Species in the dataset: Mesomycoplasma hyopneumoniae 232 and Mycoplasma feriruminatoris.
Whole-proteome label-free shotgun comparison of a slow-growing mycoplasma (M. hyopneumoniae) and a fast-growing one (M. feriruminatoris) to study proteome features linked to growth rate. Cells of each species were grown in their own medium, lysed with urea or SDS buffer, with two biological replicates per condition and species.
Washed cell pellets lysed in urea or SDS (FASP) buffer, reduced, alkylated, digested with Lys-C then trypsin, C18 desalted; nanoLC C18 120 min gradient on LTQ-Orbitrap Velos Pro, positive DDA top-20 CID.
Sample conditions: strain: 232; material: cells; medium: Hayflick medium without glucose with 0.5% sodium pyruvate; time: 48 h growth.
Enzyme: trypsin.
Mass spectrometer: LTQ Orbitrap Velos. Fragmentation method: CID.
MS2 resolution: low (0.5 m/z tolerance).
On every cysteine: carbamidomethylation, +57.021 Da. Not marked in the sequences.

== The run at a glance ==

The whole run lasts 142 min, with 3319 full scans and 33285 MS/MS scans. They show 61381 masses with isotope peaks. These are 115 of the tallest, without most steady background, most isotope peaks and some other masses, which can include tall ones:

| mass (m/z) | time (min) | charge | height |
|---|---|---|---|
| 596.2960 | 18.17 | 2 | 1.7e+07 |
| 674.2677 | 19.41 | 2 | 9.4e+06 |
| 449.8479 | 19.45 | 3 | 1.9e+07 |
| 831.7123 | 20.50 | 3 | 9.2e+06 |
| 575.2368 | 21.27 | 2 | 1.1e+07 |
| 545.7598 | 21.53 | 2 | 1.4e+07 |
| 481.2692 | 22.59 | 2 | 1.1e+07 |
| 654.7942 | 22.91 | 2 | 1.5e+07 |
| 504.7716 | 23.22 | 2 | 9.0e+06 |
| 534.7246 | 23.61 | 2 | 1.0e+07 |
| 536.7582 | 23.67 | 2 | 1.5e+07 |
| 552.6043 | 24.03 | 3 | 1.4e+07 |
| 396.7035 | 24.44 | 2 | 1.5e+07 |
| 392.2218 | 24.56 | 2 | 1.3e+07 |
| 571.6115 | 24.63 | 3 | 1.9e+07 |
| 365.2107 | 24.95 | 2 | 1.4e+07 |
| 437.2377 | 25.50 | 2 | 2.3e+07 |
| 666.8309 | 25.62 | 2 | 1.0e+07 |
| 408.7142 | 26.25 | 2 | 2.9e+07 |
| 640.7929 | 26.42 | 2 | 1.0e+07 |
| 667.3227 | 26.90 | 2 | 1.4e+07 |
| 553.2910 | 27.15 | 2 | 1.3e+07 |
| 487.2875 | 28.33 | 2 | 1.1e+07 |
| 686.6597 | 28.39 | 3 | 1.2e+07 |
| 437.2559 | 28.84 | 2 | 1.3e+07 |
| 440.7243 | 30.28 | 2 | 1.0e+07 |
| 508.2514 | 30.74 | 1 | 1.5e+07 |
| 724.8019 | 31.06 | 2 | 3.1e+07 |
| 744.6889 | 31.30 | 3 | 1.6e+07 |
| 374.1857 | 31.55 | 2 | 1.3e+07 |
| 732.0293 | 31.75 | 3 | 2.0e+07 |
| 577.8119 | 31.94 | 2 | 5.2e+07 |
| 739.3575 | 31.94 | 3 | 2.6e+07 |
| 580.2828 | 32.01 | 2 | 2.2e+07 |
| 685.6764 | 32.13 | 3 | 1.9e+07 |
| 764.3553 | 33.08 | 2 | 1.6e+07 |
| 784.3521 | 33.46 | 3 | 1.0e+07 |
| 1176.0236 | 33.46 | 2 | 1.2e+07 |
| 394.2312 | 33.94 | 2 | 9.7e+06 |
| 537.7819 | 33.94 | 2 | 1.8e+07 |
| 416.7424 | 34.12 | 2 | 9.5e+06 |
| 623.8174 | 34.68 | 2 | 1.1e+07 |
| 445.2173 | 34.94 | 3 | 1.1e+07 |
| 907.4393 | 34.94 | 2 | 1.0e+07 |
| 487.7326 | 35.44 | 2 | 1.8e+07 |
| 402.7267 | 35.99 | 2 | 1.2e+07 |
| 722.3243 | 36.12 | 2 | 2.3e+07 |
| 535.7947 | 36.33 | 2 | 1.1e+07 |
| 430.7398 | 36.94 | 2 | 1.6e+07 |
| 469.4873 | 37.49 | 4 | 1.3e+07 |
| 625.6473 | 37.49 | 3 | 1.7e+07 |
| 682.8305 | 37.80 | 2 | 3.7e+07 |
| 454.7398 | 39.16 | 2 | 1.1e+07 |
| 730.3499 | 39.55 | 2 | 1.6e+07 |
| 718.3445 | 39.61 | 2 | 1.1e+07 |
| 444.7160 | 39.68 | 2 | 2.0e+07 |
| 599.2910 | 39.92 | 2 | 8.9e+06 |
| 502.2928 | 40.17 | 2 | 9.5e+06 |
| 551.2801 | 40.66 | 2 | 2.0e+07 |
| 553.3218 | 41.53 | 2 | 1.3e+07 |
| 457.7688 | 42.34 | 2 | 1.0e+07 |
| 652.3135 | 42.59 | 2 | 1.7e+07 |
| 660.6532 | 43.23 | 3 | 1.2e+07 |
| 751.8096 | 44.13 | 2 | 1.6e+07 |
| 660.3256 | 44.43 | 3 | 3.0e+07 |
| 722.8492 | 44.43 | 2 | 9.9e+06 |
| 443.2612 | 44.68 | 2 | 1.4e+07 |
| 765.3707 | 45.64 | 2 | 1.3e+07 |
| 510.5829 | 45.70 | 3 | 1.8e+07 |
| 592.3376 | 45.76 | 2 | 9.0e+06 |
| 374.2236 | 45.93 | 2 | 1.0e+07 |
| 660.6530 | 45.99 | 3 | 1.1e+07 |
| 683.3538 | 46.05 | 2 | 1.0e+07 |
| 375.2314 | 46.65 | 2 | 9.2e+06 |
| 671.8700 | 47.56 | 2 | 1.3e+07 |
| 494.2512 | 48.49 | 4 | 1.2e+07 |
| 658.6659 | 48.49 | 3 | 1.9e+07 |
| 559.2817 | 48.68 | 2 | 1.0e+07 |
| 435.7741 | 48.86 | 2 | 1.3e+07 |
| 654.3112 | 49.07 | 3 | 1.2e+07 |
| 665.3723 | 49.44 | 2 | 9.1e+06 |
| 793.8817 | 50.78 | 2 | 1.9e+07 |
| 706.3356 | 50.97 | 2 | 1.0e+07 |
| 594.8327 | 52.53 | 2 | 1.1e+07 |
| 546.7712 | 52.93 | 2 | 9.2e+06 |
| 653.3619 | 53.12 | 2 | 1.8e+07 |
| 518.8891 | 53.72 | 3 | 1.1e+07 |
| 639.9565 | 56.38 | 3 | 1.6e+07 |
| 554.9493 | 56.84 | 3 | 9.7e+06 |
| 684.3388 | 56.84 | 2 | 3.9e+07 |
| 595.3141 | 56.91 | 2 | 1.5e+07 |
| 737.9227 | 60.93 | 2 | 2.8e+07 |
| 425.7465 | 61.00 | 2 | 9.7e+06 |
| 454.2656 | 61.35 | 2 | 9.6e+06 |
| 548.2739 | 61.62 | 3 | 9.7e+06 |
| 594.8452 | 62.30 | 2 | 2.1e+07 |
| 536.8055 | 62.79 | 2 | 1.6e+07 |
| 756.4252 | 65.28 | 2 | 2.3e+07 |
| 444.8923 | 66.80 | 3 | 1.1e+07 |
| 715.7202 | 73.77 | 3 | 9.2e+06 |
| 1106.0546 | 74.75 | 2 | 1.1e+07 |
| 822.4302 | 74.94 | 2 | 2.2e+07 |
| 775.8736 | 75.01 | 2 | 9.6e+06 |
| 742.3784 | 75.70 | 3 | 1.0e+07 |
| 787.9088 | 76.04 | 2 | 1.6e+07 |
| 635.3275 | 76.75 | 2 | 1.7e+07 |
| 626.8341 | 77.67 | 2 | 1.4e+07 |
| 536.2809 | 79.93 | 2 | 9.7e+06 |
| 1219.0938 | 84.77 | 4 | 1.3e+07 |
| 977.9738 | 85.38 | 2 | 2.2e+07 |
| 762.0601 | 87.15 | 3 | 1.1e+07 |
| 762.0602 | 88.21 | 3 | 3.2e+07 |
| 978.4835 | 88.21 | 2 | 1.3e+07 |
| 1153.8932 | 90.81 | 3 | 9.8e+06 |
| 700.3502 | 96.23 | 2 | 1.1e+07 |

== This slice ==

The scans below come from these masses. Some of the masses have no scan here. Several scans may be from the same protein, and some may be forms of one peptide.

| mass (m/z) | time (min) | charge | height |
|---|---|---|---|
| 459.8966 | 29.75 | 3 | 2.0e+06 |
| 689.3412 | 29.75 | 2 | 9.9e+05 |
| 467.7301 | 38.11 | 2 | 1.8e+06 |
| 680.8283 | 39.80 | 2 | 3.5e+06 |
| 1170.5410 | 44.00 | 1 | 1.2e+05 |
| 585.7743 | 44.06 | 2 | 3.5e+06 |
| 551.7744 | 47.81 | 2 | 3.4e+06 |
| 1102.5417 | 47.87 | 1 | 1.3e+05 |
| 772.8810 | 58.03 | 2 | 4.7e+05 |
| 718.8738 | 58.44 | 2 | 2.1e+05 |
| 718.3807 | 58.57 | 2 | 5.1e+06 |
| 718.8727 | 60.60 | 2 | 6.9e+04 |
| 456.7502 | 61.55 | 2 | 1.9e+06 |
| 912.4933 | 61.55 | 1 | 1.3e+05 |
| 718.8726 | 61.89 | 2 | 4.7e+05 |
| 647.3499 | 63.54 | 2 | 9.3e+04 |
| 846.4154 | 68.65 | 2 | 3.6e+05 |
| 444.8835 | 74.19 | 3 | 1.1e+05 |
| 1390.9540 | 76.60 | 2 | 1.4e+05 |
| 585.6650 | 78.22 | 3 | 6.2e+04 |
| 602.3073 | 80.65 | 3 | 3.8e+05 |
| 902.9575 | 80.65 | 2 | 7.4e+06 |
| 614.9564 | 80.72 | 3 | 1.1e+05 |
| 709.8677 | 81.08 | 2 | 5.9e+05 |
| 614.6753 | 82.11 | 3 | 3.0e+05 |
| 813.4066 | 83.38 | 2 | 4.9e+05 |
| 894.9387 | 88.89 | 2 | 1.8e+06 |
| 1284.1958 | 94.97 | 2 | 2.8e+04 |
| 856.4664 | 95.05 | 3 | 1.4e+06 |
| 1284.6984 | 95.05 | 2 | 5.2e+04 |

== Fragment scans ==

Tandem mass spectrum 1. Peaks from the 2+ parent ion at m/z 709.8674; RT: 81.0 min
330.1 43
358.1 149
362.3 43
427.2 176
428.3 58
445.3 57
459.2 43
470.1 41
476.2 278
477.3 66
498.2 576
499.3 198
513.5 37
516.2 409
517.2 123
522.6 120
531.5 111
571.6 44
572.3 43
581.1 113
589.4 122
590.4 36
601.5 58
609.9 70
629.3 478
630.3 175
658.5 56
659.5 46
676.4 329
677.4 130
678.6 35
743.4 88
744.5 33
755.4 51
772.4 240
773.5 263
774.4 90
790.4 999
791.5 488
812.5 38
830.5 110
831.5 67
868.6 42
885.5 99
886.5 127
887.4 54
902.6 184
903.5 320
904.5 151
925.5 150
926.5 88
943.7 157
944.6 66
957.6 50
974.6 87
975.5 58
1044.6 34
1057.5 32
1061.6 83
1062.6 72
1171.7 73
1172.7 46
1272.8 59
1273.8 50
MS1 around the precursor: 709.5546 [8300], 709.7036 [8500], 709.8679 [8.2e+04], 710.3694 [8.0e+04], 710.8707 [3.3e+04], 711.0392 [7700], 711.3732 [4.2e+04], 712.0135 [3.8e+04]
Marked peaks: 362.3 is y3 | 476.2 is y4 | 589.4 is y5 | 676.4 is y6 | 790.4 is y7 | 903.5 is y8 | 974.6 is y9 | 1061.6 is y10 | 531.5 is y10^2+ | 581.1 is y11^2+ | 358.1 is b3 | 445.3 is b4 | 516.2 is b5 | 629.3 is b6 | 743.4 is b7 | 830.5 is b8 | 943.7 is b9 | 1057.5 is b10 | 1171.7 is b11 | 1272.8 is b12 | 459.2 is y4-NH3 | 572.3 is y5-NH3 | 658.5 is y6-H2O | 772.4 is y7-H2O | 773.5 is y7-NH3 | 885.5 is y8-H2O | 886.5 is y8-NH3 | 957.6 is y9-NH3 | 1044.6 is y10-NH3 | 522.6 is y10-H2O^2+ | 427.2 is b4-H2O | 498.2 is b5-H2O | 812.5 is b8-H2O | 925.5 is b9-H2O | 330.1 is a3 | 477.3 is y4 13C | 517.2 is b5 13C | 590.4 is y5 13C | 630.3 is b6 13C | 677.4 is y6 13C | 744.5 is b7 13C | 774.4 is y7-NH3 13C | 791.5 is y7 13C | 831.5 is b8 13C | 887.4 is y8-NH3 13C | 904.5 is y8 13C | 944.6 is b9 13C | 975.5 is y9 13C | 1172.7 is b11 13C | 1273.8 is b12 13C
Match: [Gln->pyro-Glu]-QFVSAINSINNTK
Probability correct: 0.99
Lower-ranked matches: nothing close
From: P110 membrane protein (p110, Q600G1, Mesomycoplasma hyopneumoniae)

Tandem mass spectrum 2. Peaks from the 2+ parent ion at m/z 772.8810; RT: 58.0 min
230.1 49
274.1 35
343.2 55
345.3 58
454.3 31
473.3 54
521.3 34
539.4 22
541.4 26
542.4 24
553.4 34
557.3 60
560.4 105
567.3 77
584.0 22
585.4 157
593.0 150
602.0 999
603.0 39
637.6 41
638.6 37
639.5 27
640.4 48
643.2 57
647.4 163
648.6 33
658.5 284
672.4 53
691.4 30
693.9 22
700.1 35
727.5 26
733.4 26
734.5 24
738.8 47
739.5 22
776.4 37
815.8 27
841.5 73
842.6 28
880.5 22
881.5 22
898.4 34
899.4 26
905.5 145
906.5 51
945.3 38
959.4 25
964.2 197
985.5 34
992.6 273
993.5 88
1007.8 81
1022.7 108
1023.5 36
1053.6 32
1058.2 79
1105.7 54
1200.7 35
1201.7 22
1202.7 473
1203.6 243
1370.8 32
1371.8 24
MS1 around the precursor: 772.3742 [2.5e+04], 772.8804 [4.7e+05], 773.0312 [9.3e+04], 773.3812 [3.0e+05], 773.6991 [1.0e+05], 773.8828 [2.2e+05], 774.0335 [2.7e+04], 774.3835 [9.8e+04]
Marked peaks: 345.3 is y3 | 473.3 is y4 | 560.4 is y5 | 647.4 is y6 | 776.4 is y7 | 905.5 is y8 | 992.6 is y9 | 1105.7 is y10 | 1202.7 is y11 | 602.0 is y11^2+ | 658.5 is y12^2+ | 230.1 is b2 | 343.2 is b3 | 640.4 is b6 | 898.4 is b8 | 985.5 is b9 | 1200.7 is b11 | 1370.8 is b13 | 593.0 is y11-H2O^2+ | 880.5 is b8-H2O | 648.6 is y6 13C | 906.5 is y8 13C | 993.5 is y9 13C | 1201.7 is b11 13C | 1203.6 is y11 13C | 1371.8 is b13 13C
Match: DNLPLSEESSQGLR
Probability correct: 0.99
Lower-ranked matches: nothing close
From: P110 membrane protein (p110, Q600G1, Mesomycoplasma hyopneumoniae)

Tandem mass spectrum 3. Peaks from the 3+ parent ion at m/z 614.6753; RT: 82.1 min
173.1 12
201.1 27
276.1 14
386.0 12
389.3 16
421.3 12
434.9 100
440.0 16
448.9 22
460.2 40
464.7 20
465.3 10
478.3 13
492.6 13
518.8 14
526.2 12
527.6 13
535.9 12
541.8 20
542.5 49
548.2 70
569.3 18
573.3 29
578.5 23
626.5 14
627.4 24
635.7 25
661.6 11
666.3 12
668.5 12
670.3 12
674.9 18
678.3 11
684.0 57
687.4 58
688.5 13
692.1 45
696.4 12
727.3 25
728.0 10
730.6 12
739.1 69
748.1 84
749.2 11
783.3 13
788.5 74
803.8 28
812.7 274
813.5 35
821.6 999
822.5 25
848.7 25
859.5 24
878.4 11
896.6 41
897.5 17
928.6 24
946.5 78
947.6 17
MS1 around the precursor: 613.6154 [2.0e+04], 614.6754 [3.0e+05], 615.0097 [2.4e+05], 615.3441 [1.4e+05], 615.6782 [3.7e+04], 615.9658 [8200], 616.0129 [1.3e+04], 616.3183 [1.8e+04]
Marked peaks: 460.2 is y4 | 573.3 is y5 | 687.4 is y6 | 788.5 is y7 | 859.5 is y8 | 946.5 is y9 | 627.4 is y12^2+ | 684.0 is y13^2+ | 748.1 is y14^2+ | 821.6 is y15^2+ | 201.1 is b2 | 896.6 is b8 | 448.9 is b8^2+ | 578.5 is b11^2+ | 692.1 is b13^2+ | 727.3 is b14^2+ | 812.7 is y15-H2O^2+ | 688.5 is y6 13C | 897.5 is b8 13C | 947.6 is y9 13C
Match: SLFQLHGISATNIALEK
Probability correct: 0.99
Lower-ranked matches: nothing close
From: P110 membrane protein (p110, Q600G1, Mesomycoplasma hyopneumoniae)

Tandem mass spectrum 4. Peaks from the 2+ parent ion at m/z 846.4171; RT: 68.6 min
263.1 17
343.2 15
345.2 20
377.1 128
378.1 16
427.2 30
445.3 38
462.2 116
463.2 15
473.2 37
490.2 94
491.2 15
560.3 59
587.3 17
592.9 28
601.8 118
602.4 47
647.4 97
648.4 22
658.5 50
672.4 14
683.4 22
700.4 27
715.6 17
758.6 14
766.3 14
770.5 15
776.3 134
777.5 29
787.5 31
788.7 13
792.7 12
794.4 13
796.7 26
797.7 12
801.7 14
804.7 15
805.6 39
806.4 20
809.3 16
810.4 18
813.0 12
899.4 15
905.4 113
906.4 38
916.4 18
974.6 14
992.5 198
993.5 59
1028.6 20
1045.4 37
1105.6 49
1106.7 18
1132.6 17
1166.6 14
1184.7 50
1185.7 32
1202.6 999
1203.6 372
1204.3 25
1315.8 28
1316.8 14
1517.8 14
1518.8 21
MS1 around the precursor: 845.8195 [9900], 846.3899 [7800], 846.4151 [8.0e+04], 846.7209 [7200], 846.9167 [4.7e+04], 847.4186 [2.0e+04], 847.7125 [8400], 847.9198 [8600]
Relative to scan 2, the neutral mass is about 147.07 Da heavier. The peaks in common include that scan's y6, y7, y8, y9, y10, y11, y11^2+ and y12^2+. Shifted by that mass: that scan's b2 to 377.1 (b3 here), b3 to 490.2 (b4 here), b6 to 787.5 (b7 here), b8 to 1045.4 (b9 here), b13 to 1517.8 (b14 here).
Marked peaks: 345.2 is y3 | 560.3 is y5 | 647.4 is y6 | 776.3 is y7 | 905.4 is y8 | 992.5 is y9 | 1105.6 is y10 | 1202.6 is y11 | 601.8 is y11^2+ | 1315.8 is y12 | 658.5 is y12^2+ | 377.1 is b3 | 490.2 is b4 | 700.4 is b6 | 787.5 is b7 | 916.4 is b8 | 1045.4 is b9 | 1517.8 is b14 | 1184.7 is y11-H2O | 592.9 is y11-H2O^2+ | 683.4 is b6-NH3 | 1028.6 is b9-NH3 | 462.2 is a4 | 378.1 is b3 13C | 491.2 is b4 13C | 648.4 is y6 13C | 777.5 is y7 13C | 906.4 is y8 13C | 993.5 is y9 13C | 1106.7 is y10 13C | 1185.7 is y11-H2O 13C | 1203.6 is y11 13C | 1316.8 is y12 13C
Match: FDNLPLSEESSQGLR
Probability correct: 0.99
Lower-ranked matches: nothing close
From: P110 membrane protein (p110, Q600G1, Mesomycoplasma hyopneumoniae)

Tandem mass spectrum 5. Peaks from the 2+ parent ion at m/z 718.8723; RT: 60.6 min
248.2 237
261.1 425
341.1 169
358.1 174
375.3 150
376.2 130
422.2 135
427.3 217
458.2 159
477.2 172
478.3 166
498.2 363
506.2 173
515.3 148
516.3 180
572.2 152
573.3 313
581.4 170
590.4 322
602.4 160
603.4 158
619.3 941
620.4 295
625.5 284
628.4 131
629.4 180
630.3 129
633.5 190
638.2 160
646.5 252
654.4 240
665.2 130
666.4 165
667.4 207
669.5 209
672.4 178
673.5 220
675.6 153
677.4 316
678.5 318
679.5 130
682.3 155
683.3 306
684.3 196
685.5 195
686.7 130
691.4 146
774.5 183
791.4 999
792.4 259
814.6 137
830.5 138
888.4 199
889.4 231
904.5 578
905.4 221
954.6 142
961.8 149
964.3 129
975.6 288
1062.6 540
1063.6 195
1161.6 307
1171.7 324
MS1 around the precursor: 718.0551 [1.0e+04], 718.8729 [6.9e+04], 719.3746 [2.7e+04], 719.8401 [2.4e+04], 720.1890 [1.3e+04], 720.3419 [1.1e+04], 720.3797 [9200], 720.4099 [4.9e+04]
Marked peaks: 477.2 is y4 | 590.4 is y5 | 677.4 is y6 | 791.4 is y7 | 904.5 is y8 | 975.6 is y9 | 1062.6 is y10 | 1161.6 is y11 | 581.4 is y11^2+ | 375.3 is b3 | 573.3 is y5-NH3 | 358.1 is b3-NH3 | 515.3 is b5-H2O | 516.3 is b5-NH3 | 628.4 is b6-H2O | 629.4 is b6-NH3 | 830.5 is b8-NH3 | 1171.7 is b11-H2O | 248.2 is y2 or a2 | 792.4 is y7 13C | 905.4 is y8 13C | 1063.6 is y10 13C
Match: QFVSAINSINN[Deamidated]TK
Probability correct: 0.80
Lower-ranked matches: QFVSAINSIN[Deamidated]NTK (prob. 0.20)
These differ only in where the modification sits.
From: P110 membrane protein (p110, Q600G1, Mesomycoplasma hyopneumoniae)

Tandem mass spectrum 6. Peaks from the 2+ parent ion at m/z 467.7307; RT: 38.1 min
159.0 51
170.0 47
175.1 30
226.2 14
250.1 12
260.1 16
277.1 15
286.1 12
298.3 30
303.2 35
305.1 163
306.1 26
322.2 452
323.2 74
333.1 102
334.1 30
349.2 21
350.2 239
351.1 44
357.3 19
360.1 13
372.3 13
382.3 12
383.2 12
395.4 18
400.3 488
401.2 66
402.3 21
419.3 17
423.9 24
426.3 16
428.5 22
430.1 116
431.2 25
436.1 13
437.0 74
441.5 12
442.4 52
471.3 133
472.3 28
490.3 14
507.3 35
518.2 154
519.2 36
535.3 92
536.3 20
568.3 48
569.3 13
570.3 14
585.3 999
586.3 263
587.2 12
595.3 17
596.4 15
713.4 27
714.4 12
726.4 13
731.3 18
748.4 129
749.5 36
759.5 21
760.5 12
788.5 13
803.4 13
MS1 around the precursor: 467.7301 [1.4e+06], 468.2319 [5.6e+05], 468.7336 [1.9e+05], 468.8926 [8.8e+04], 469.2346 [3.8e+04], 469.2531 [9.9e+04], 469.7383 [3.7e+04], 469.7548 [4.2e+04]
Marked peaks: 175.1 is y1 | 303.2 is y2 | 400.3 is y3 | 471.3 is y4 | 585.3 is y5 | 748.4 is y6 | 350.2 is b2 | 535.3 is b4 | 568.3 is y5-NH3 | 518.2 is b4-NH3 | 322.2 is a2 | 507.3 is a4 | 351.1 is b2 13C | 401.2 is y3 13C | 472.3 is y4 13C | 519.2 is b4-NH3 13C | 536.3 is b4 13C | 569.3 is y5-NH3 13C | 586.3 is y5 13C | 749.5 is y6 13C
Match: WYNAPQR
Probability correct: 0.99
Lower-ranked matches: nothing close
From: P110 membrane protein (p110, Q600G1, Mesomycoplasma hyopneumoniae)

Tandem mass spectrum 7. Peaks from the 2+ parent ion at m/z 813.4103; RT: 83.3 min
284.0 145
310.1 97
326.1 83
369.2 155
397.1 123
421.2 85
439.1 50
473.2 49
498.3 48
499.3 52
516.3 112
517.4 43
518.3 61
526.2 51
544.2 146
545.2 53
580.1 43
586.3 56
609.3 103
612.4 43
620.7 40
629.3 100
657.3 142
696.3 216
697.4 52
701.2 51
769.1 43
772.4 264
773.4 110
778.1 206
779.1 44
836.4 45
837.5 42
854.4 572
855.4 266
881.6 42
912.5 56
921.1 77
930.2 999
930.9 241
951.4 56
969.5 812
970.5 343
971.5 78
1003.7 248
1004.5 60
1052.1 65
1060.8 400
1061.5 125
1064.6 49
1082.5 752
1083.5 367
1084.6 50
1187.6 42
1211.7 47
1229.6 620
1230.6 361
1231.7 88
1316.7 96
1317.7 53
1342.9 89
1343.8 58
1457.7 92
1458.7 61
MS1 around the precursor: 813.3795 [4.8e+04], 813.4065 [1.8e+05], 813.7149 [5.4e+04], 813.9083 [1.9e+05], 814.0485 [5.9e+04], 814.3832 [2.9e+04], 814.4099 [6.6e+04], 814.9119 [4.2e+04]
Marked peaks: 310.1 is y2 | 439.1 is y3 | 609.3 is y5 | 696.3 is y6 | 854.4 is y8 | 969.5 is y9 | 1082.5 is y10 | 1229.6 is y11 | 1457.7 is y13 | 778.1 is y14^2+ | 284.0 is b3 | 397.1 is b4 | 544.2 is b5 | 657.3 is b6 | 772.4 is b7 | 1187.6 is b12 | 1316.7 is b13 | 421.2 is y3-H2O | 836.4 is y8-H2O | 951.4 is y9-H2O | 1064.6 is y10-H2O | 1211.7 is y11-H2O | 526.2 is b5-H2O | 912.5 is b9-H2O | 369.2 is a4 | 516.3 is a5 | 629.3 is a6 | 545.2 is b5 13C | 697.4 is y6 13C | 773.4 is b7 13C | 855.4 is y8 13C | 970.5 is y9 13C | 1083.5 is y10 13C | 1230.6 is y11 13C | 1317.7 is b13 13C | 1458.7 is y13 13C
Match: APDIFLDGTSGLEYK
Probability correct: 0.99
Lower-ranked matches: nothing close
From: P110 membrane protein (p110, Q600G1, Mesomycoplasma hyopneumoniae)

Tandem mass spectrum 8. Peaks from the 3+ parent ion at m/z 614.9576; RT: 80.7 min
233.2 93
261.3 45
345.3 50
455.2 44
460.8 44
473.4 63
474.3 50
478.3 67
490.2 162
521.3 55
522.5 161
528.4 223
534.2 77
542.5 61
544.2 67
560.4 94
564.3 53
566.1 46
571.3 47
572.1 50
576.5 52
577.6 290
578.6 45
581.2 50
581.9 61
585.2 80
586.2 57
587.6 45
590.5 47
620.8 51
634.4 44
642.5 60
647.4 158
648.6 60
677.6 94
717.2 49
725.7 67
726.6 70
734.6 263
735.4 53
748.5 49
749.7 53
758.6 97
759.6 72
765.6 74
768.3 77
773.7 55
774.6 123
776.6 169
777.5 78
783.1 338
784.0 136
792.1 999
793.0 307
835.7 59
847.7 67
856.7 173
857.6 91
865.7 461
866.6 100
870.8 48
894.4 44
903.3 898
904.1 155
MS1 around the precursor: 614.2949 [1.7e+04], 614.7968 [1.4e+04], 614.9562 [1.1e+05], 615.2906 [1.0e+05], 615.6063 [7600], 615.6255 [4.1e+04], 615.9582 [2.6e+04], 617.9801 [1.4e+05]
Marked peaks: no ion series assigned
Match: none found

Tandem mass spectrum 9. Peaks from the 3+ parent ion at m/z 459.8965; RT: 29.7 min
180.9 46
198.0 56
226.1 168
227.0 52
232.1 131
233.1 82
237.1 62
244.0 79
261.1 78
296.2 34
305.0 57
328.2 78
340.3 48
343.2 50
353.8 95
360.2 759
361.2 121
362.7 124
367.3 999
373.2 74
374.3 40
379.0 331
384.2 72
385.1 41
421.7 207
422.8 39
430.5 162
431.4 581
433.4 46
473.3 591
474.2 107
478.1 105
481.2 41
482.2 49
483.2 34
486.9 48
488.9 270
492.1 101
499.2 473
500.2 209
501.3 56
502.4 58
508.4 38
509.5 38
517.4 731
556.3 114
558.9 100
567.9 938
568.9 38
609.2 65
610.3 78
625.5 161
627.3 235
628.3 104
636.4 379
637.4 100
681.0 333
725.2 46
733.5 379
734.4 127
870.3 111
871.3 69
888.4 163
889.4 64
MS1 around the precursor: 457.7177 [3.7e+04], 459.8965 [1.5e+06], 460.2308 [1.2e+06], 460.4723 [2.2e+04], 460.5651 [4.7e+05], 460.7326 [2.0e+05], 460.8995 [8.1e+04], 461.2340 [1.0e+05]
Marked peaks: 232.1 is y2 | 360.2 is y3 | 473.3 is y4 | 636.4 is y5 | 733.5 is y6 | 367.3 is y6^2+ | 431.4 is y7^2+ | 488.9 is y8^2+ | 517.4 is y9^2+ | 567.9 is y10^2+ | 379.0 is y10^3+ | 625.5 is y11^2+ | 244.0 is b2 | 343.2 is y3-NH3 | 558.9 is y10-H2O^2+ | 226.1 is b2-H2O | 328.2 is b3-NH3 | 384.2 is b4-H2O | 499.2 is b5-H2O | 627.3 is b6-H2O | 362.7 is b7-H2O^2+ | 361.2 is y3 13C | 474.2 is y4 13C | 628.3 is b6-H2O 13C | 637.4 is y5 13C | 734.4 is y6 13C
Match: QDTGDKPYLQGR
Probability correct: 0.99
Lower-ranked matches: nothing close
From: P110 membrane protein (p110, Q600G1, Mesomycoplasma hyopneumoniae)

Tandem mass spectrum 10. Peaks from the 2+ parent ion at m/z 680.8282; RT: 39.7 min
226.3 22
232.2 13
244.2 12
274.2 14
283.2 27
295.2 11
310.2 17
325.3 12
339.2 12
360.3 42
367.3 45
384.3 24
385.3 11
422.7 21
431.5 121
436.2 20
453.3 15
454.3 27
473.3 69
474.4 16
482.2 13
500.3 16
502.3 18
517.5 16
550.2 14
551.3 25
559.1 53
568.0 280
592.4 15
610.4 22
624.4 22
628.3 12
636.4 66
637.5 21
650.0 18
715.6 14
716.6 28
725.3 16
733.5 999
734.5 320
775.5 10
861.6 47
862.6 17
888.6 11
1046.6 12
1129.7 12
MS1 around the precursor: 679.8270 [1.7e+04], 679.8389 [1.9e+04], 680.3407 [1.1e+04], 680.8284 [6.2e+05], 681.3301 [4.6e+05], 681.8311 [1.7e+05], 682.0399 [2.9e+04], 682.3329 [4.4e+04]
Against scan 9, the neutral mass is about 17.03 Da lighter. Shared peaks include that scan's y2, y3, y4, y5, y6, y7^2+ and y10^2+.
Marked peaks: 232.2 is y2 | 360.3 is y3 | 473.3 is y4 | 636.4 is y5 | 733.5 is y6 | 861.6 is y7 | 431.5 is y7^2+ | 568.0 is y10^2+ | 628.3 is b6 | 716.6 is y6-NH3 | 610.4 is b6-H2O | 474.4 is y4 13C | 637.5 is y5 13C | 734.5 is y6 13C | 862.6 is y7 13C
Match: [Gln->pyro-Glu]-QDTGDKPYLQGR
Probability correct: 0.99
Lower-ranked matches: nothing close
From: P110 membrane protein (p110, Q600G1, Mesomycoplasma hyopneumoniae)

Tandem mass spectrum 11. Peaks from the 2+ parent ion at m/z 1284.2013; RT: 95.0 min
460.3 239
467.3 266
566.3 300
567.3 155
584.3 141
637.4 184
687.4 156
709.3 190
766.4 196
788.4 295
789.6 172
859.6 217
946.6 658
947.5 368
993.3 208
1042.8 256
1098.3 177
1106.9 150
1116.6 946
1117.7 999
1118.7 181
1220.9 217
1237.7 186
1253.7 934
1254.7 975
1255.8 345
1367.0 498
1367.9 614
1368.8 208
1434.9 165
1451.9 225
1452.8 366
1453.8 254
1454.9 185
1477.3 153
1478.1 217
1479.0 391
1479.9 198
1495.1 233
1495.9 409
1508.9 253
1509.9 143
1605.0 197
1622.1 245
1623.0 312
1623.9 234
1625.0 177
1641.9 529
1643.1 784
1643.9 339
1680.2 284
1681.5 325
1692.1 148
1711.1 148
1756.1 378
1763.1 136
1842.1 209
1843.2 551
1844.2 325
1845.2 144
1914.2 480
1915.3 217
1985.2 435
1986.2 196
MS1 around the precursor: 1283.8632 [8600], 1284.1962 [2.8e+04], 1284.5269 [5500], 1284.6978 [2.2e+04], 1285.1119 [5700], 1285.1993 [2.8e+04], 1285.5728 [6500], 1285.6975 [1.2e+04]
Relative to scan 3, this peptide measures about 725.38 Da heavier. Recurring here: that scan's y4, y6, y7, y8 and y9.
Marked peaks: 460.3 is y4 | 687.4 is y6 | 788.4 is y7 | 859.6 is y8 | 946.6 is y9 | 1116.6 is y11 | 1253.7 is y12 | 1367.0 is y13 | 1495.1 is y14 | 1641.9 is y15 | 1842.1 is y17 | 584.3 is b5 | 1451.9 is b13 | 1508.9 is b14 | 467.3 is b4-H2O | 566.3 is b5-H2O | 637.4 is b6-H2O | 709.3 is b7-NH3 | 789.6 is y7 13C | 947.5 is y9 13C | 1509.9 is b14 13C
Match: ENIQVAASLFQLHGISATNIALEK
Probability correct: 0.99
Lower-ranked matches: nothing close
From: P110 membrane protein (p110, Q600G1, Mesomycoplasma hyopneumoniae)

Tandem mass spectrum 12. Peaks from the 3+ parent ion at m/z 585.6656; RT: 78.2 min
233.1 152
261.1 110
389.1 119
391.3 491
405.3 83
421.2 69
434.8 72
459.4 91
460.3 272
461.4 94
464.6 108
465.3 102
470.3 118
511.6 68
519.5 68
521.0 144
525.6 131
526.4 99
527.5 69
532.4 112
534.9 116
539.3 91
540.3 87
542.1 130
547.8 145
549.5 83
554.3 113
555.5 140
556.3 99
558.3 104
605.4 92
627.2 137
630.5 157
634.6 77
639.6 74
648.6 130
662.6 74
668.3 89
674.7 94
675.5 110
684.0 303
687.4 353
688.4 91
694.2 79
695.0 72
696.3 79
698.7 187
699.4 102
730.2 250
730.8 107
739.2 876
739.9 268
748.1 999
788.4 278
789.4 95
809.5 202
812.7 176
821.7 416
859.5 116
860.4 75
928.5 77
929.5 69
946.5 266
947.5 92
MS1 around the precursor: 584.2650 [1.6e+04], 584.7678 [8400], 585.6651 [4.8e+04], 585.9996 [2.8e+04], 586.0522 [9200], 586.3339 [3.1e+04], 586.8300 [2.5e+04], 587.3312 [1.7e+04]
Compared with scan 3, the neutral mass is about 87.03 Da lighter. The peaks in common include that scan's y4, y6, y7, y8, y9, y14^2+ and y15^2+. Shifted by that mass, divided by the ion's charge: that scan's b8 to 809.5 (b7 here), b8^2+ to 405.3 (b7^2+ here), b11^2+ to 534.9 (b10^2+ here), b13^2+ to 648.6 (b12^2+ here).
Marked peaks: 460.3 is y4 | 687.4 is y6 | 788.4 is y7 | 859.5 is y8 | 946.5 is y9 | 748.1 is y14^2+ | 821.7 is y15^2+ | 261.1 is b2 | 696.3 is b6 | 809.5 is b7 | 405.3 is b7^2+ | 534.9 is b10^2+ | 648.6 is b12^2+ | 421.2 is y8-H2O^2+ | 928.5 is y9-H2O | 389.1 is y3 or b3 | 684.0 is y13^2+ or b13^2+ | 461.4 is y4 13C | 688.4 is y6 13C | 789.4 is y7 13C | 860.4 is y8 13C | 947.5 is y9 13C
Match: LFQLHGISATNIALEK
Probability correct: 0.99
Lower-ranked matches: nothing close
From: P110 membrane protein (p110, Q600G1, Mesomycoplasma hyopneumoniae)

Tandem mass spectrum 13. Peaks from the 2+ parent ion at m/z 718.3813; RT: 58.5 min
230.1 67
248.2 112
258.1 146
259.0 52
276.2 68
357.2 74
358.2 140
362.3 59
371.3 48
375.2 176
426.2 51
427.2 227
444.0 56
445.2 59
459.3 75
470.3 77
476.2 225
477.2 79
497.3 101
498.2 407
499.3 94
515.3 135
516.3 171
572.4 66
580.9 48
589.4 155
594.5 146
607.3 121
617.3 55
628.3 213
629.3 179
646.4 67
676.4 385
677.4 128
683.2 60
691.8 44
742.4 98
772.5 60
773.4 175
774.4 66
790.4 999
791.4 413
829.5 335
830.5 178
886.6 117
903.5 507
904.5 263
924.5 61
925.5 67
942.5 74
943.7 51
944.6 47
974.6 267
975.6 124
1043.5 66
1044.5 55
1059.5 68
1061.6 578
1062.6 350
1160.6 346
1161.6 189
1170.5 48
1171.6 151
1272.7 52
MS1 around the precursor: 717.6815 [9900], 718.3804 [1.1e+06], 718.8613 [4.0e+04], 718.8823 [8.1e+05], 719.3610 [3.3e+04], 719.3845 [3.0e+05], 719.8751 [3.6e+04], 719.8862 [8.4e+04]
Compared with scan 1, the neutral mass is about 17.03 Da heavier. The peaks in common include that scan's y4, y5, y6, y7, y8, y9, y10 and y11^2+. Shifted by that mass: that scan's b3 to 375.2, b6 to 646.4.
Marked peaks: 362.3 is y3 | 476.2 is y4 | 589.4 is y5 | 676.4 is y6 | 790.4 is y7 | 903.5 is y8 | 974.6 is y9 | 1061.6 is y10 | 1160.6 is y11 | 580.9 is y11^2+ | 276.2 is b2 | 375.2 is b3 | 646.4 is b6 | 230.1 is y2-H2O | 459.3 is y4-NH3 | 772.5 is y7-H2O | 773.4 is y7-NH3 | 886.6 is y8-NH3 | 1043.5 is y10-H2O | 258.1 is b2-H2O | 357.2 is b3-H2O | 358.2 is b3-NH3 | 445.2 is b4-NH3 | 515.3 is b5-H2O | 516.3 is b5-NH3 | 628.3 is b6-H2O | 742.4 is b7-H2O | 829.5 is b8-H2O | 942.5 is b9-H2O | 1170.5 is b11-H2O | 1171.6 is b11-NH3 | 1272.7 is b12-NH3 | 248.2 is y2 or a2 | 477.2 is y4 13C | 677.4 is y6 13C | 774.4 is y7-NH3 13C | 791.4 is y7 13C | 830.5 is b8-H2O 13C | 904.5 is y8 13C | 943.7 is b9-H2O 13C | 975.6 is y9 13C | 1062.6 is y10 13C | 1161.6 is y11 13C
Match: QFVSAINSINNTK
Probability correct: 0.99
Lower-ranked matches: nothing close
From: P110 membrane protein (p110, Q600G1, Mesomycoplasma hyopneumoniae)

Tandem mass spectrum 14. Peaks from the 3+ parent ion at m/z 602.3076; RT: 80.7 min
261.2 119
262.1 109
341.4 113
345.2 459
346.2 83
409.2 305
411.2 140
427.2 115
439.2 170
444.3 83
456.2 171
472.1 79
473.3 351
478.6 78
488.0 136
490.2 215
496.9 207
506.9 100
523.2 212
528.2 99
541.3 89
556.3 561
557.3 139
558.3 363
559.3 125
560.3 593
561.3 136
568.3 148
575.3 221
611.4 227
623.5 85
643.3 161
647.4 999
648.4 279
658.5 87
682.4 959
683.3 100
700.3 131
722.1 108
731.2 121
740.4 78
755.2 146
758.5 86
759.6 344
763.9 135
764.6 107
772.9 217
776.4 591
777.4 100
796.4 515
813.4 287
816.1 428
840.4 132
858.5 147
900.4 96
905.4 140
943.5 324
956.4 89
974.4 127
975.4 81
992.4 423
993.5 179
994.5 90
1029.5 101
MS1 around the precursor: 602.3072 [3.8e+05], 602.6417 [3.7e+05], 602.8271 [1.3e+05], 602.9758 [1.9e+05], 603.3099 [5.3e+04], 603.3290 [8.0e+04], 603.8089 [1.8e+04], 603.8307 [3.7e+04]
Relative to scan 4, this peptide measures about 113.08 Da heavier. Recurring here: scan 4's y3, y5, y6, y7, y8, y9 and y12^2+. Shifted by that mass: that scan's b3 to 490.2 (b4 here), b6 to 813.4 (b7 here), b7 to 900.4 (b8 here), b8 to 1029.5 (b9 here).
Marked peaks: 345.2 is y3 | 473.3 is y4 | 560.3 is y5 | 647.4 is y6 | 776.4 is y7 | 905.4 is y8 | 992.4 is y9 | 496.9 is y9^2+ | 658.5 is y12^2+ | 772.9 is y14^2+ | 261.2 is b2 | 490.2 is b4 | 700.3 is b6 | 813.4 is b7 | 900.4 is b8 | 1029.5 is b9 | 623.5 is b11^2+ | 759.6 is b14^2+ | 816.1 is b15^2+ | 472.1 is b4-H2O | 796.4 is b7-NH3 | 575.3 is a5 | 561.3 is y5 13C | 648.4 is y6 13C | 777.4 is y7 13C | 993.5 is y9 13C
Match: LFDNLPLSEESSQGLR
Probability correct: 0.98
Lower-ranked matches: nothing close
From: P110 membrane protein (p110, Q600G1, Mesomycoplasma hyopneumoniae)

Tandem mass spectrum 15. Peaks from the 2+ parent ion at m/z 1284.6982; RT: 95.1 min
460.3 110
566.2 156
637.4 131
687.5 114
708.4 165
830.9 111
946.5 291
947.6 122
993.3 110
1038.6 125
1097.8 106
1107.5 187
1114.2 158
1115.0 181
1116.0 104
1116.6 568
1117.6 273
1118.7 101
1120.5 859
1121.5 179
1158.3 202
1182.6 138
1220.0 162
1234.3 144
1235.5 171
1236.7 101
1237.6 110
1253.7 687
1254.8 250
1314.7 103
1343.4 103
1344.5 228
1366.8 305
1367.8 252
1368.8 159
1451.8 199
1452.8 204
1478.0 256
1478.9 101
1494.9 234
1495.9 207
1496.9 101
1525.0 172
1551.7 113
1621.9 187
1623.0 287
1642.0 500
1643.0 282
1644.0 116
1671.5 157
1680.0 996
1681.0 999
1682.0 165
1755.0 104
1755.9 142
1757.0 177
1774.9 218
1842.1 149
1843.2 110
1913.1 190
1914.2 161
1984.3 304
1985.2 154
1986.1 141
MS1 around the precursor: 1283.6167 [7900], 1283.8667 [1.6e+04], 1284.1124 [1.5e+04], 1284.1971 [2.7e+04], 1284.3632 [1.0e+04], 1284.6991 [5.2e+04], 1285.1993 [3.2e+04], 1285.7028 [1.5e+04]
Marked peaks: 460.3 is y4 | 687.5 is y6 | 946.5 is y9 | 1116.6 is y11 | 1253.7 is y12 | 1366.8 is y13 | 1494.9 is y14 | 1642.0 is y15 | 1755.0 is y16 | 1842.1 is y17 | 1913.1 is y18 | 1984.3 is y19 | 1314.7 is b12 | 1451.8 is b13 | 1621.9 is b15 | 637.4 is b6-H2O | 708.4 is b7-H2O | 947.6 is y9 13C | 1117.6 is y11 13C | 1254.8 is y12 13C | 1367.8 is y13 13C | 1452.8 is b13 13C | 1495.9 is y14 13C | 1643.0 is y15 13C | 1843.2 is y17 13C | 1914.2 is y18 13C | 1985.2 is y19 13C
Match: ENIQVAASLFQLHGISATNIALEK with an M+1 precursor
Probability correct: 0.98
Lower-ranked matches: nothing close
From: P110 membrane protein (p110, Q600G1, Mesomycoplasma hyopneumoniae)

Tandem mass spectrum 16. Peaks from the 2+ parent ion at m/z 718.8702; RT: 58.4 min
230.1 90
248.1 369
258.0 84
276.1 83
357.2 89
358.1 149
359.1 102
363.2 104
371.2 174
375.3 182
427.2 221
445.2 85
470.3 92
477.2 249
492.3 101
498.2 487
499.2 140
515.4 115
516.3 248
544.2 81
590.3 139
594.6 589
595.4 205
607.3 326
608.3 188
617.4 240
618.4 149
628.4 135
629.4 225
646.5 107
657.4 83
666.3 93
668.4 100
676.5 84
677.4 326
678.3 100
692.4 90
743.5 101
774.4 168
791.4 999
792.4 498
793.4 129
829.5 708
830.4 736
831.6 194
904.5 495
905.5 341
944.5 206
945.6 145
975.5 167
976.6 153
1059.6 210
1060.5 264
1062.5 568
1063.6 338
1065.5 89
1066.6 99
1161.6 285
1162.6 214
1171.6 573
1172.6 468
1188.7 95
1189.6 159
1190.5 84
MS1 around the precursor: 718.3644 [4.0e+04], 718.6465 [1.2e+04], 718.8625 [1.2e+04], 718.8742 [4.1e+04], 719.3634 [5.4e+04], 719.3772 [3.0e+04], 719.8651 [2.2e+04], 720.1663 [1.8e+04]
Marked peaks: 363.2 is y3 | 477.2 is y4 | 590.3 is y5 | 677.4 is y6 | 791.4 is y7 | 904.5 is y8 | 975.5 is y9 | 1062.5 is y10 | 1161.6 is y11 | 276.1 is b2 | 375.3 is b3 | 1189.6 is b11 | 258.0 is b2-H2O | 357.2 is b3-H2O | 358.1 is b3-NH3 | 445.2 is b4-NH3 | 516.3 is b5-NH3 | 628.4 is b6-H2O | 629.4 is b6-NH3 | 743.5 is b7-NH3 | 829.5 is b8-H2O | 830.4 is b8-NH3 | 1171.6 is b11-H2O | 248.1 is a2 or y2 | 678.3 is y6 13C | 792.4 is y7 13C | 831.6 is b8-NH3 13C | 905.5 is y8 13C | 1063.6 is y10 13C | 1162.6 is y11 13C | 1172.6 is b11-H2O 13C | 1190.5 is b11 13C
Match: QFVSAINSINN[Deamidated]TK
Probability correct: 0.99
Lower-ranked matches: nothing close
From: P110 membrane protein (p110, Q600G1, Mesomycoplasma hyopneumoniae)

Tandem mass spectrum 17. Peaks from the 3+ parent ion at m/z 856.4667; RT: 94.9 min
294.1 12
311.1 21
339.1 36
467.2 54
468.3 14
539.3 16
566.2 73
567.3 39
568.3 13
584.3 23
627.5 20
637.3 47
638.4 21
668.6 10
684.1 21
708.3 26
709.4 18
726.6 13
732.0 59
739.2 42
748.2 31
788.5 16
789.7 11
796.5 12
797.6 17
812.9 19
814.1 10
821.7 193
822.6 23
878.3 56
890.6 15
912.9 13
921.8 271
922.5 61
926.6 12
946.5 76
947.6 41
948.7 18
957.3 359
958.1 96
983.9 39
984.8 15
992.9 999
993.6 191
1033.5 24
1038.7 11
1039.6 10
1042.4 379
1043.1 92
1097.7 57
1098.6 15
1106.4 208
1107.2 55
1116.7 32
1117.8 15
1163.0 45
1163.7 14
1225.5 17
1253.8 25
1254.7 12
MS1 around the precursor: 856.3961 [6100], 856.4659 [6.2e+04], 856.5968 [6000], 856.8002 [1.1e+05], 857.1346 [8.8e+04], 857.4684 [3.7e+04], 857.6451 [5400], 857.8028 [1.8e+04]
The same neutral mass as scan 11, in a different charge state and at about the same time. The peaks in common include scan 11's b5, y9, y11 and y12.
Marked peaks: 946.5 is y9 | 1116.7 is y11 | 1253.8 is y12 | 627.5 is y12^2+ | 684.1 is y13^2+ | 748.2 is y14^2+ | 821.7 is y15^2+ | 878.3 is y16^2+ | 921.8 is y17^2+ | 957.3 is y18^2+ | 992.9 is y19^2+ | 1042.4 is y20^2+ | 1106.4 is y21^2+ | 1163.0 is y22^2+ | 584.3 is b5 | 339.1 is b3-H2O | 467.2 is b4-H2O | 566.2 is b5-H2O | 637.3 is b6-H2O | 708.3 is b7-H2O | 468.3 is b4-H2O 13C | 947.6 is y9 13C | 1117.8 is y11 13C | 1254.7 is y12 13C
Match: ENIQVAASLFQLHGISATNIALEK
Probability correct: 0.99
Lower-ranked matches: nothing close
From: P110 membrane protein (p110, Q600G1, Mesomycoplasma hyopneumoniae)

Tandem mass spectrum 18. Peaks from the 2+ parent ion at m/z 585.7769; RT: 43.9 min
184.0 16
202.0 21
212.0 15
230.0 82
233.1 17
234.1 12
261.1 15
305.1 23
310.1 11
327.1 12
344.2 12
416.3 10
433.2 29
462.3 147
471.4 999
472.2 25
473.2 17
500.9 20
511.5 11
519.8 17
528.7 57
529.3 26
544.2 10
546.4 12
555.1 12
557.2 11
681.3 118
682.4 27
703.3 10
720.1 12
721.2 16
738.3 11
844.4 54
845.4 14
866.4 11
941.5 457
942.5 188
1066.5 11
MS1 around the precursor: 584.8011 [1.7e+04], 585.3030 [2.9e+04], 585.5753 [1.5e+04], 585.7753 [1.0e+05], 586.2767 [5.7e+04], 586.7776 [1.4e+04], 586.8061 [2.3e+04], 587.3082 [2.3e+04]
Marked peaks: 305.1 is y3 | 433.2 is y4 | 681.3 is y6 | 844.4 is y7 | 941.5 is y8 | 471.4 is y8^2+ | 528.7 is y9^2+ | 230.0 is b2 | 738.3 is b6 | 866.4 is b7 | 462.3 is y8-H2O^2+ | 202.0 is a2 | 682.4 is y6 13C | 845.4 is y7 13C | 942.5 is y8 13C
Match: NDPYTFQASK
Probability correct: 0.99
Lower-ranked matches: nothing close
From: P110 membrane protein (p110, Q600G1, Mesomycoplasma hyopneumoniae)

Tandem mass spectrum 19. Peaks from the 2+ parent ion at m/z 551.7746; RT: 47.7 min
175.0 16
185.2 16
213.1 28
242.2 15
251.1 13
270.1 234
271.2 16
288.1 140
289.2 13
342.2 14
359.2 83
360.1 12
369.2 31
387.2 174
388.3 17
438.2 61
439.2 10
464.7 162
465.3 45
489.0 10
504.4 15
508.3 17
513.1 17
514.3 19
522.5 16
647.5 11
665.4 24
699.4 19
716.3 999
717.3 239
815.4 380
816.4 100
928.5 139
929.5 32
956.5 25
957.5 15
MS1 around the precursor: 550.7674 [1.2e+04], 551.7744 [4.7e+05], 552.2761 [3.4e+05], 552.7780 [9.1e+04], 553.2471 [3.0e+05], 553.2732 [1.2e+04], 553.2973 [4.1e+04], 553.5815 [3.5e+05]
Marked peaks: 438.2 is y3 | 716.3 is y5 | 815.4 is y6 | 928.5 is y7 | 464.7 is y7^2+ | 288.1 is b3 | 387.2 is b4 | 665.4 is b6 | 956.5 is b8 | 270.1 is b3-H2O | 369.2 is b4-H2O | 388.3 is b4 13C | 439.2 is y3 13C | 717.3 is y5 13C | 816.4 is y6 13C | 929.5 is y7 13C | 957.5 is b8 13C
Match: SSLVYDYQK
Probability correct: 0.99
Lower-ranked matches: nothing close
From: P110 membrane protein (p110, Q600G1, Mesomycoplasma hyopneumoniae)

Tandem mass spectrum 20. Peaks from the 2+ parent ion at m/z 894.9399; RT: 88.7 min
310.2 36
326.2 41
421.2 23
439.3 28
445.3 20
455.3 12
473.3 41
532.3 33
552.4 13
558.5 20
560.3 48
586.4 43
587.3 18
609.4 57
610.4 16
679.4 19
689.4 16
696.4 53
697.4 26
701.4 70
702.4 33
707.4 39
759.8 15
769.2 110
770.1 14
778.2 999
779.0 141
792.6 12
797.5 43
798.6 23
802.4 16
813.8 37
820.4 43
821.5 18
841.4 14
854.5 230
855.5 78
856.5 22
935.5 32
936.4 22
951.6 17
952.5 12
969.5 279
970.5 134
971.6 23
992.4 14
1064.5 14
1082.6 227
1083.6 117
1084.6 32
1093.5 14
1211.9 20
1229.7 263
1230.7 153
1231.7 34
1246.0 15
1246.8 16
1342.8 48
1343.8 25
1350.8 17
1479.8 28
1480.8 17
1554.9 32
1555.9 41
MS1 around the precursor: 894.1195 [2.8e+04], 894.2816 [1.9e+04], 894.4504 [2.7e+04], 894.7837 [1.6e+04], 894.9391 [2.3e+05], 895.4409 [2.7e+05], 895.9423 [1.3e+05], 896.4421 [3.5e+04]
Relative to scan 7, the neutral mass is about 163.06 Da heavier. Recurring here: that scan's y3, y5, y6, y8, y9, y10, y11 and y14^2+. Moved by the same mass: scan 7's b4 to 560.3 (b5 here), b5 to 707.4 (b6 here), b6 to 820.4 (b7 here), b7 to 935.5 (b8 here), b13 to 1479.8 (b14 here).
Marked peaks: 310.2 is y2 | 439.3 is y3 | 552.4 is y4 | 609.4 is y5 | 696.4 is y6 | 797.5 is y7 | 854.5 is y8 | 969.5 is y9 | 1082.6 is y10 | 1229.7 is y11 | 1342.8 is y12 | 1554.9 is y14 | 778.2 is y14^2+ | 560.3 is b5 | 707.4 is b6 | 820.4 is b7 | 935.5 is b8 | 1093.5 is b10 | 1479.8 is b14 | 421.2 is y3-H2O | 769.2 is y14-H2O^2+ | 689.4 is b6-H2O | 532.3 is a5 | 610.4 is y5 13C | 697.4 is y6 13C | 798.6 is y7 13C | 821.5 is b7 13C | 855.5 is y8 13C | 936.4 is b8 13C | 970.5 is y9 13C | 1083.6 is y10 13C | 1230.7 is y11 13C | 1343.8 is y12 13C | 1480.8 is b14 13C
Match: YAPDIFLDGTSGLEYK
Probability correct: 0.99
Lower-ranked matches: nothing close
From: P110 membrane protein (p110, Q600G1, Mesomycoplasma hyopneumoniae)

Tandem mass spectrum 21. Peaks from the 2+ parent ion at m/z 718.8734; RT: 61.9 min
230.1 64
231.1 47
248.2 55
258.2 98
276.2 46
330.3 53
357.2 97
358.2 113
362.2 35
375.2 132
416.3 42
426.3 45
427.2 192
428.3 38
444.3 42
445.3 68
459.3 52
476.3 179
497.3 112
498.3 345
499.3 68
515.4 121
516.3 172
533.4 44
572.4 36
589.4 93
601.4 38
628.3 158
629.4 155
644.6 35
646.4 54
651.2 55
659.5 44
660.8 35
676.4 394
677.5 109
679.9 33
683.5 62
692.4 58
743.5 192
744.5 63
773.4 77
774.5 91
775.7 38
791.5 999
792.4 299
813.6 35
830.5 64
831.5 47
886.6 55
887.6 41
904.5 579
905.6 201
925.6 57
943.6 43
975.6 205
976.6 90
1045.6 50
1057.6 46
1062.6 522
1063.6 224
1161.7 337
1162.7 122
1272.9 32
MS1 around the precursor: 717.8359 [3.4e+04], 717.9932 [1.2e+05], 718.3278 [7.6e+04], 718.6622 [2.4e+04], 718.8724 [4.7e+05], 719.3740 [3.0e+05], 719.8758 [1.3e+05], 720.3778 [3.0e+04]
The same precursor as scan 16, but 3 min later. A modification may sit on another residue here, which would move the fragments between the two sites. The peaks in common include that scan's b2, b3, y7, y8, y9, y10 and y11.
Marked peaks: 362.2 is y3 | 476.3 is y4 | 589.4 is y5 | 676.4 is y6 | 791.5 is y7 | 904.5 is y8 | 975.6 is y9 | 1062.6 is y10 | 1161.7 is y11 | 276.2 is b2 | 375.2 is b3 | 533.4 is b5 | 646.4 is b6 | 230.1 is y2-H2O | 459.3 is y4-NH3 | 773.4 is y7-H2O | 886.6 is y8-H2O | 1045.6 is y10-NH3 | 258.2 is b2-H2O | 357.2 is b3-H2O | 358.2 is b3-NH3 | 444.3 is b4-H2O | 445.3 is b4-NH3 | 515.4 is b5-H2O | 516.3 is b5-NH3 | 628.3 is b6-H2O | 743.5 is b7-H2O | 830.5 is b8-H2O | 943.6 is b9-H2O | 1057.6 is b10-H2O | 677.5 is y6 13C | 792.4 is y7 13C | 905.6 is y8 13C | 976.6 is y9 13C | 1063.6 is y10 13C | 1162.7 is y11 13C
Match: QFVSAIN[Deamidated]SINNTK
Probability correct: 0.99
Lower-ranked matches: nothing close
From: P110 membrane protein (p110, Q600G1, Mesomycoplasma hyopneumoniae)

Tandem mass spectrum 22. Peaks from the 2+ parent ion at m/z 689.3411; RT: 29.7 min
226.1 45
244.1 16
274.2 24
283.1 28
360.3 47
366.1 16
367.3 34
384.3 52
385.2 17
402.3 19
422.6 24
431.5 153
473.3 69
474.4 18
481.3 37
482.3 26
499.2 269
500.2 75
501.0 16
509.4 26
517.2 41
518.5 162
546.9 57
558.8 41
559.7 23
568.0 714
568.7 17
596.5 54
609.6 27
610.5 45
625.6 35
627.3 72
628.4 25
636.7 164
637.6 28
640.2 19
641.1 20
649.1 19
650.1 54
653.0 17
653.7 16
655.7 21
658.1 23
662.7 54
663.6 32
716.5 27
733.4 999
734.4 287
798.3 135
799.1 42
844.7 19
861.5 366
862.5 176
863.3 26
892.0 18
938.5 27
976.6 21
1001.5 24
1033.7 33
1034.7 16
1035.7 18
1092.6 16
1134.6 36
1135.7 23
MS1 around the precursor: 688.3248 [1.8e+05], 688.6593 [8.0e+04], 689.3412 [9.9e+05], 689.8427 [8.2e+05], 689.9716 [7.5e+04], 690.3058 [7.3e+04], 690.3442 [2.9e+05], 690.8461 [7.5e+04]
The same neutral mass as scan 9, at another charge and at about the same time. Shared peaks include that scan's b2, y3, y4, y6, y6^2+, y7^2+ and y10^2+.
Marked peaks: 360.3 is y3 | 473.3 is y4 | 733.4 is y6 | 367.3 is y6^2+ | 861.5 is y7 | 431.5 is y7^2+ | 976.6 is y8 | 1033.7 is y9 | 1134.6 is y10 | 568.0 is y10^2+ | 244.1 is b2 | 517.2 is b5 | 716.5 is y6-NH3 | 226.1 is b2-H2O | 384.3 is b4-H2O | 499.2 is b5-H2O | 627.3 is b6-H2O | 1001.5 is b9-NH3 | 474.4 is y4 13C | 734.4 is y6 13C | 862.5 is y7 13C | 1034.7 is y9 13C | 1135.7 is y10 13C
Match: QDTGDKPYLQGR
Probability correct: 0.99
Lower-ranked matches: nothing close
From: P110 membrane protein (p110, Q600G1, Mesomycoplasma hyopneumoniae)

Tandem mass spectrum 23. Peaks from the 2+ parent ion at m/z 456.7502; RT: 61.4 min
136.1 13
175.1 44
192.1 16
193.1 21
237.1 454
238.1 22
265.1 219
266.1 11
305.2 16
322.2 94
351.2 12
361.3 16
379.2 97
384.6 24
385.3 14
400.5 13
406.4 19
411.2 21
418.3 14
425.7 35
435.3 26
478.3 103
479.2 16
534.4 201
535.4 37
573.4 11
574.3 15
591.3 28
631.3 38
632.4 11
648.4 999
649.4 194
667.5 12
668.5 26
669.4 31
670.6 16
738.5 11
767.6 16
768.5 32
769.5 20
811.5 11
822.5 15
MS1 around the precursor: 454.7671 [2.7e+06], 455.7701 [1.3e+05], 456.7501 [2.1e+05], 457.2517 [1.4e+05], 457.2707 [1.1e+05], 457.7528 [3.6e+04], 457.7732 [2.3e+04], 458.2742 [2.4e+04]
Marked peaks: 175.1 is y1 | 322.2 is y2 | 435.3 is y3 | 534.4 is y4 | 648.4 is y5 | 265.1 is b2 | 379.2 is b3 | 478.3 is b4 | 591.3 is b5 | 631.3 is y5-NH3 | 237.1 is a2 | 479.2 is b4 13C | 535.4 is y4 13C | 632.4 is y5-NH3 13C | 649.4 is y5 13C
Match: TYNVIFR
Probability correct: 0.99
Lower-ranked matches: nothing close
From: P110 membrane protein (p110, Q600G1, Mesomycoplasma hyopneumoniae)

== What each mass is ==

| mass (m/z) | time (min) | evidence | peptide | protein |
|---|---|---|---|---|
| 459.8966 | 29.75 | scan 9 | QDTGDKPYLQGR | p110 |
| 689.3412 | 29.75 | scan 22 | QDTGDKPYLQGR | p110 |
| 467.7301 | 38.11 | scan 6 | WYNAPQR | p110 |
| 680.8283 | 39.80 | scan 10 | [Gln->pyro-Glu]-QDTGDKPYLQGR | p110 |
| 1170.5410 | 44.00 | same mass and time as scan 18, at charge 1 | NDPYTFQASK | p110 |
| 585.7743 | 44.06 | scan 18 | NDPYTFQASK | p110 |
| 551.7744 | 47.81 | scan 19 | SSLVYDYQK | p110 |
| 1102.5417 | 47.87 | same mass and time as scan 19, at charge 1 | SSLVYDYQK | p110 |
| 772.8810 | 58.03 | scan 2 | DNLPLSEESSQGLR | p110 |
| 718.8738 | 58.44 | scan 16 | QFVSAINSINN[Deamidated]TK | p110 |
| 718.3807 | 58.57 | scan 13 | QFVSAINSINNTK | p110 |
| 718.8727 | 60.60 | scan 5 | QFVSAINSINN[Deamidated]TK (site uncertain) | p110 |
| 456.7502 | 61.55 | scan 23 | TYNVIFR | p110 |
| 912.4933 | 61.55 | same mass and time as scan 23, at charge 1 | TYNVIFR | p110 |
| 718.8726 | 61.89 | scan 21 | QFVSAIN[Deamidated]SINNTK | p110 |
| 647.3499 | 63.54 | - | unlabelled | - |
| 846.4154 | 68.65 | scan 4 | FDNLPLSEESSQGLR | p110 |
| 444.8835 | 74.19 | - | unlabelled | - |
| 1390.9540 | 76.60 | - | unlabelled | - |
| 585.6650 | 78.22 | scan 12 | LFQLHGISATNIALEK | p110 |
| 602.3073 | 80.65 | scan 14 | LFDNLPLSEESSQGLR | p110 |
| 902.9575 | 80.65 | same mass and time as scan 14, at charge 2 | LFDNLPLSEESSQGLR | p110 |
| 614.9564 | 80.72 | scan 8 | unlabelled | - |
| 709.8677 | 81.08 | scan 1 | [Gln->pyro-Glu]-QFVSAINSINNTK | p110 |
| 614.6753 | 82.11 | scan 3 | SLFQLHGISATNIALEK | p110 |
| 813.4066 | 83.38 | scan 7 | APDIFLDGTSGLEYK | p110 |
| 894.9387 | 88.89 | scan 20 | YAPDIFLDGTSGLEYK | p110 |
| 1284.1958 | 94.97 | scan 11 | ENIQVAASLFQLHGISATNIALEK | p110 |
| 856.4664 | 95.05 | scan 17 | ENIQVAASLFQLHGISATNIALEK | p110 |
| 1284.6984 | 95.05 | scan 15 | ENIQVAASLFQLHGISATNIALEK with an M+1 precursor | p110 |

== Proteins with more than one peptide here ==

- Scans 1, 2, 3, 4, 5, 6, 7, 9, 10, 11, 12, 13, 14, 15, 16, 17, 18, 19, 20, 21, 22 and 23: 14 peptides of P110 membrane protein (p110, Q600G1, Mesomycoplasma hyopneumoniae). These scans cover residues 1014-1027, 1032-1055, 1059-1099, 1107-1122 and 1125-1143 of its 1410 residues.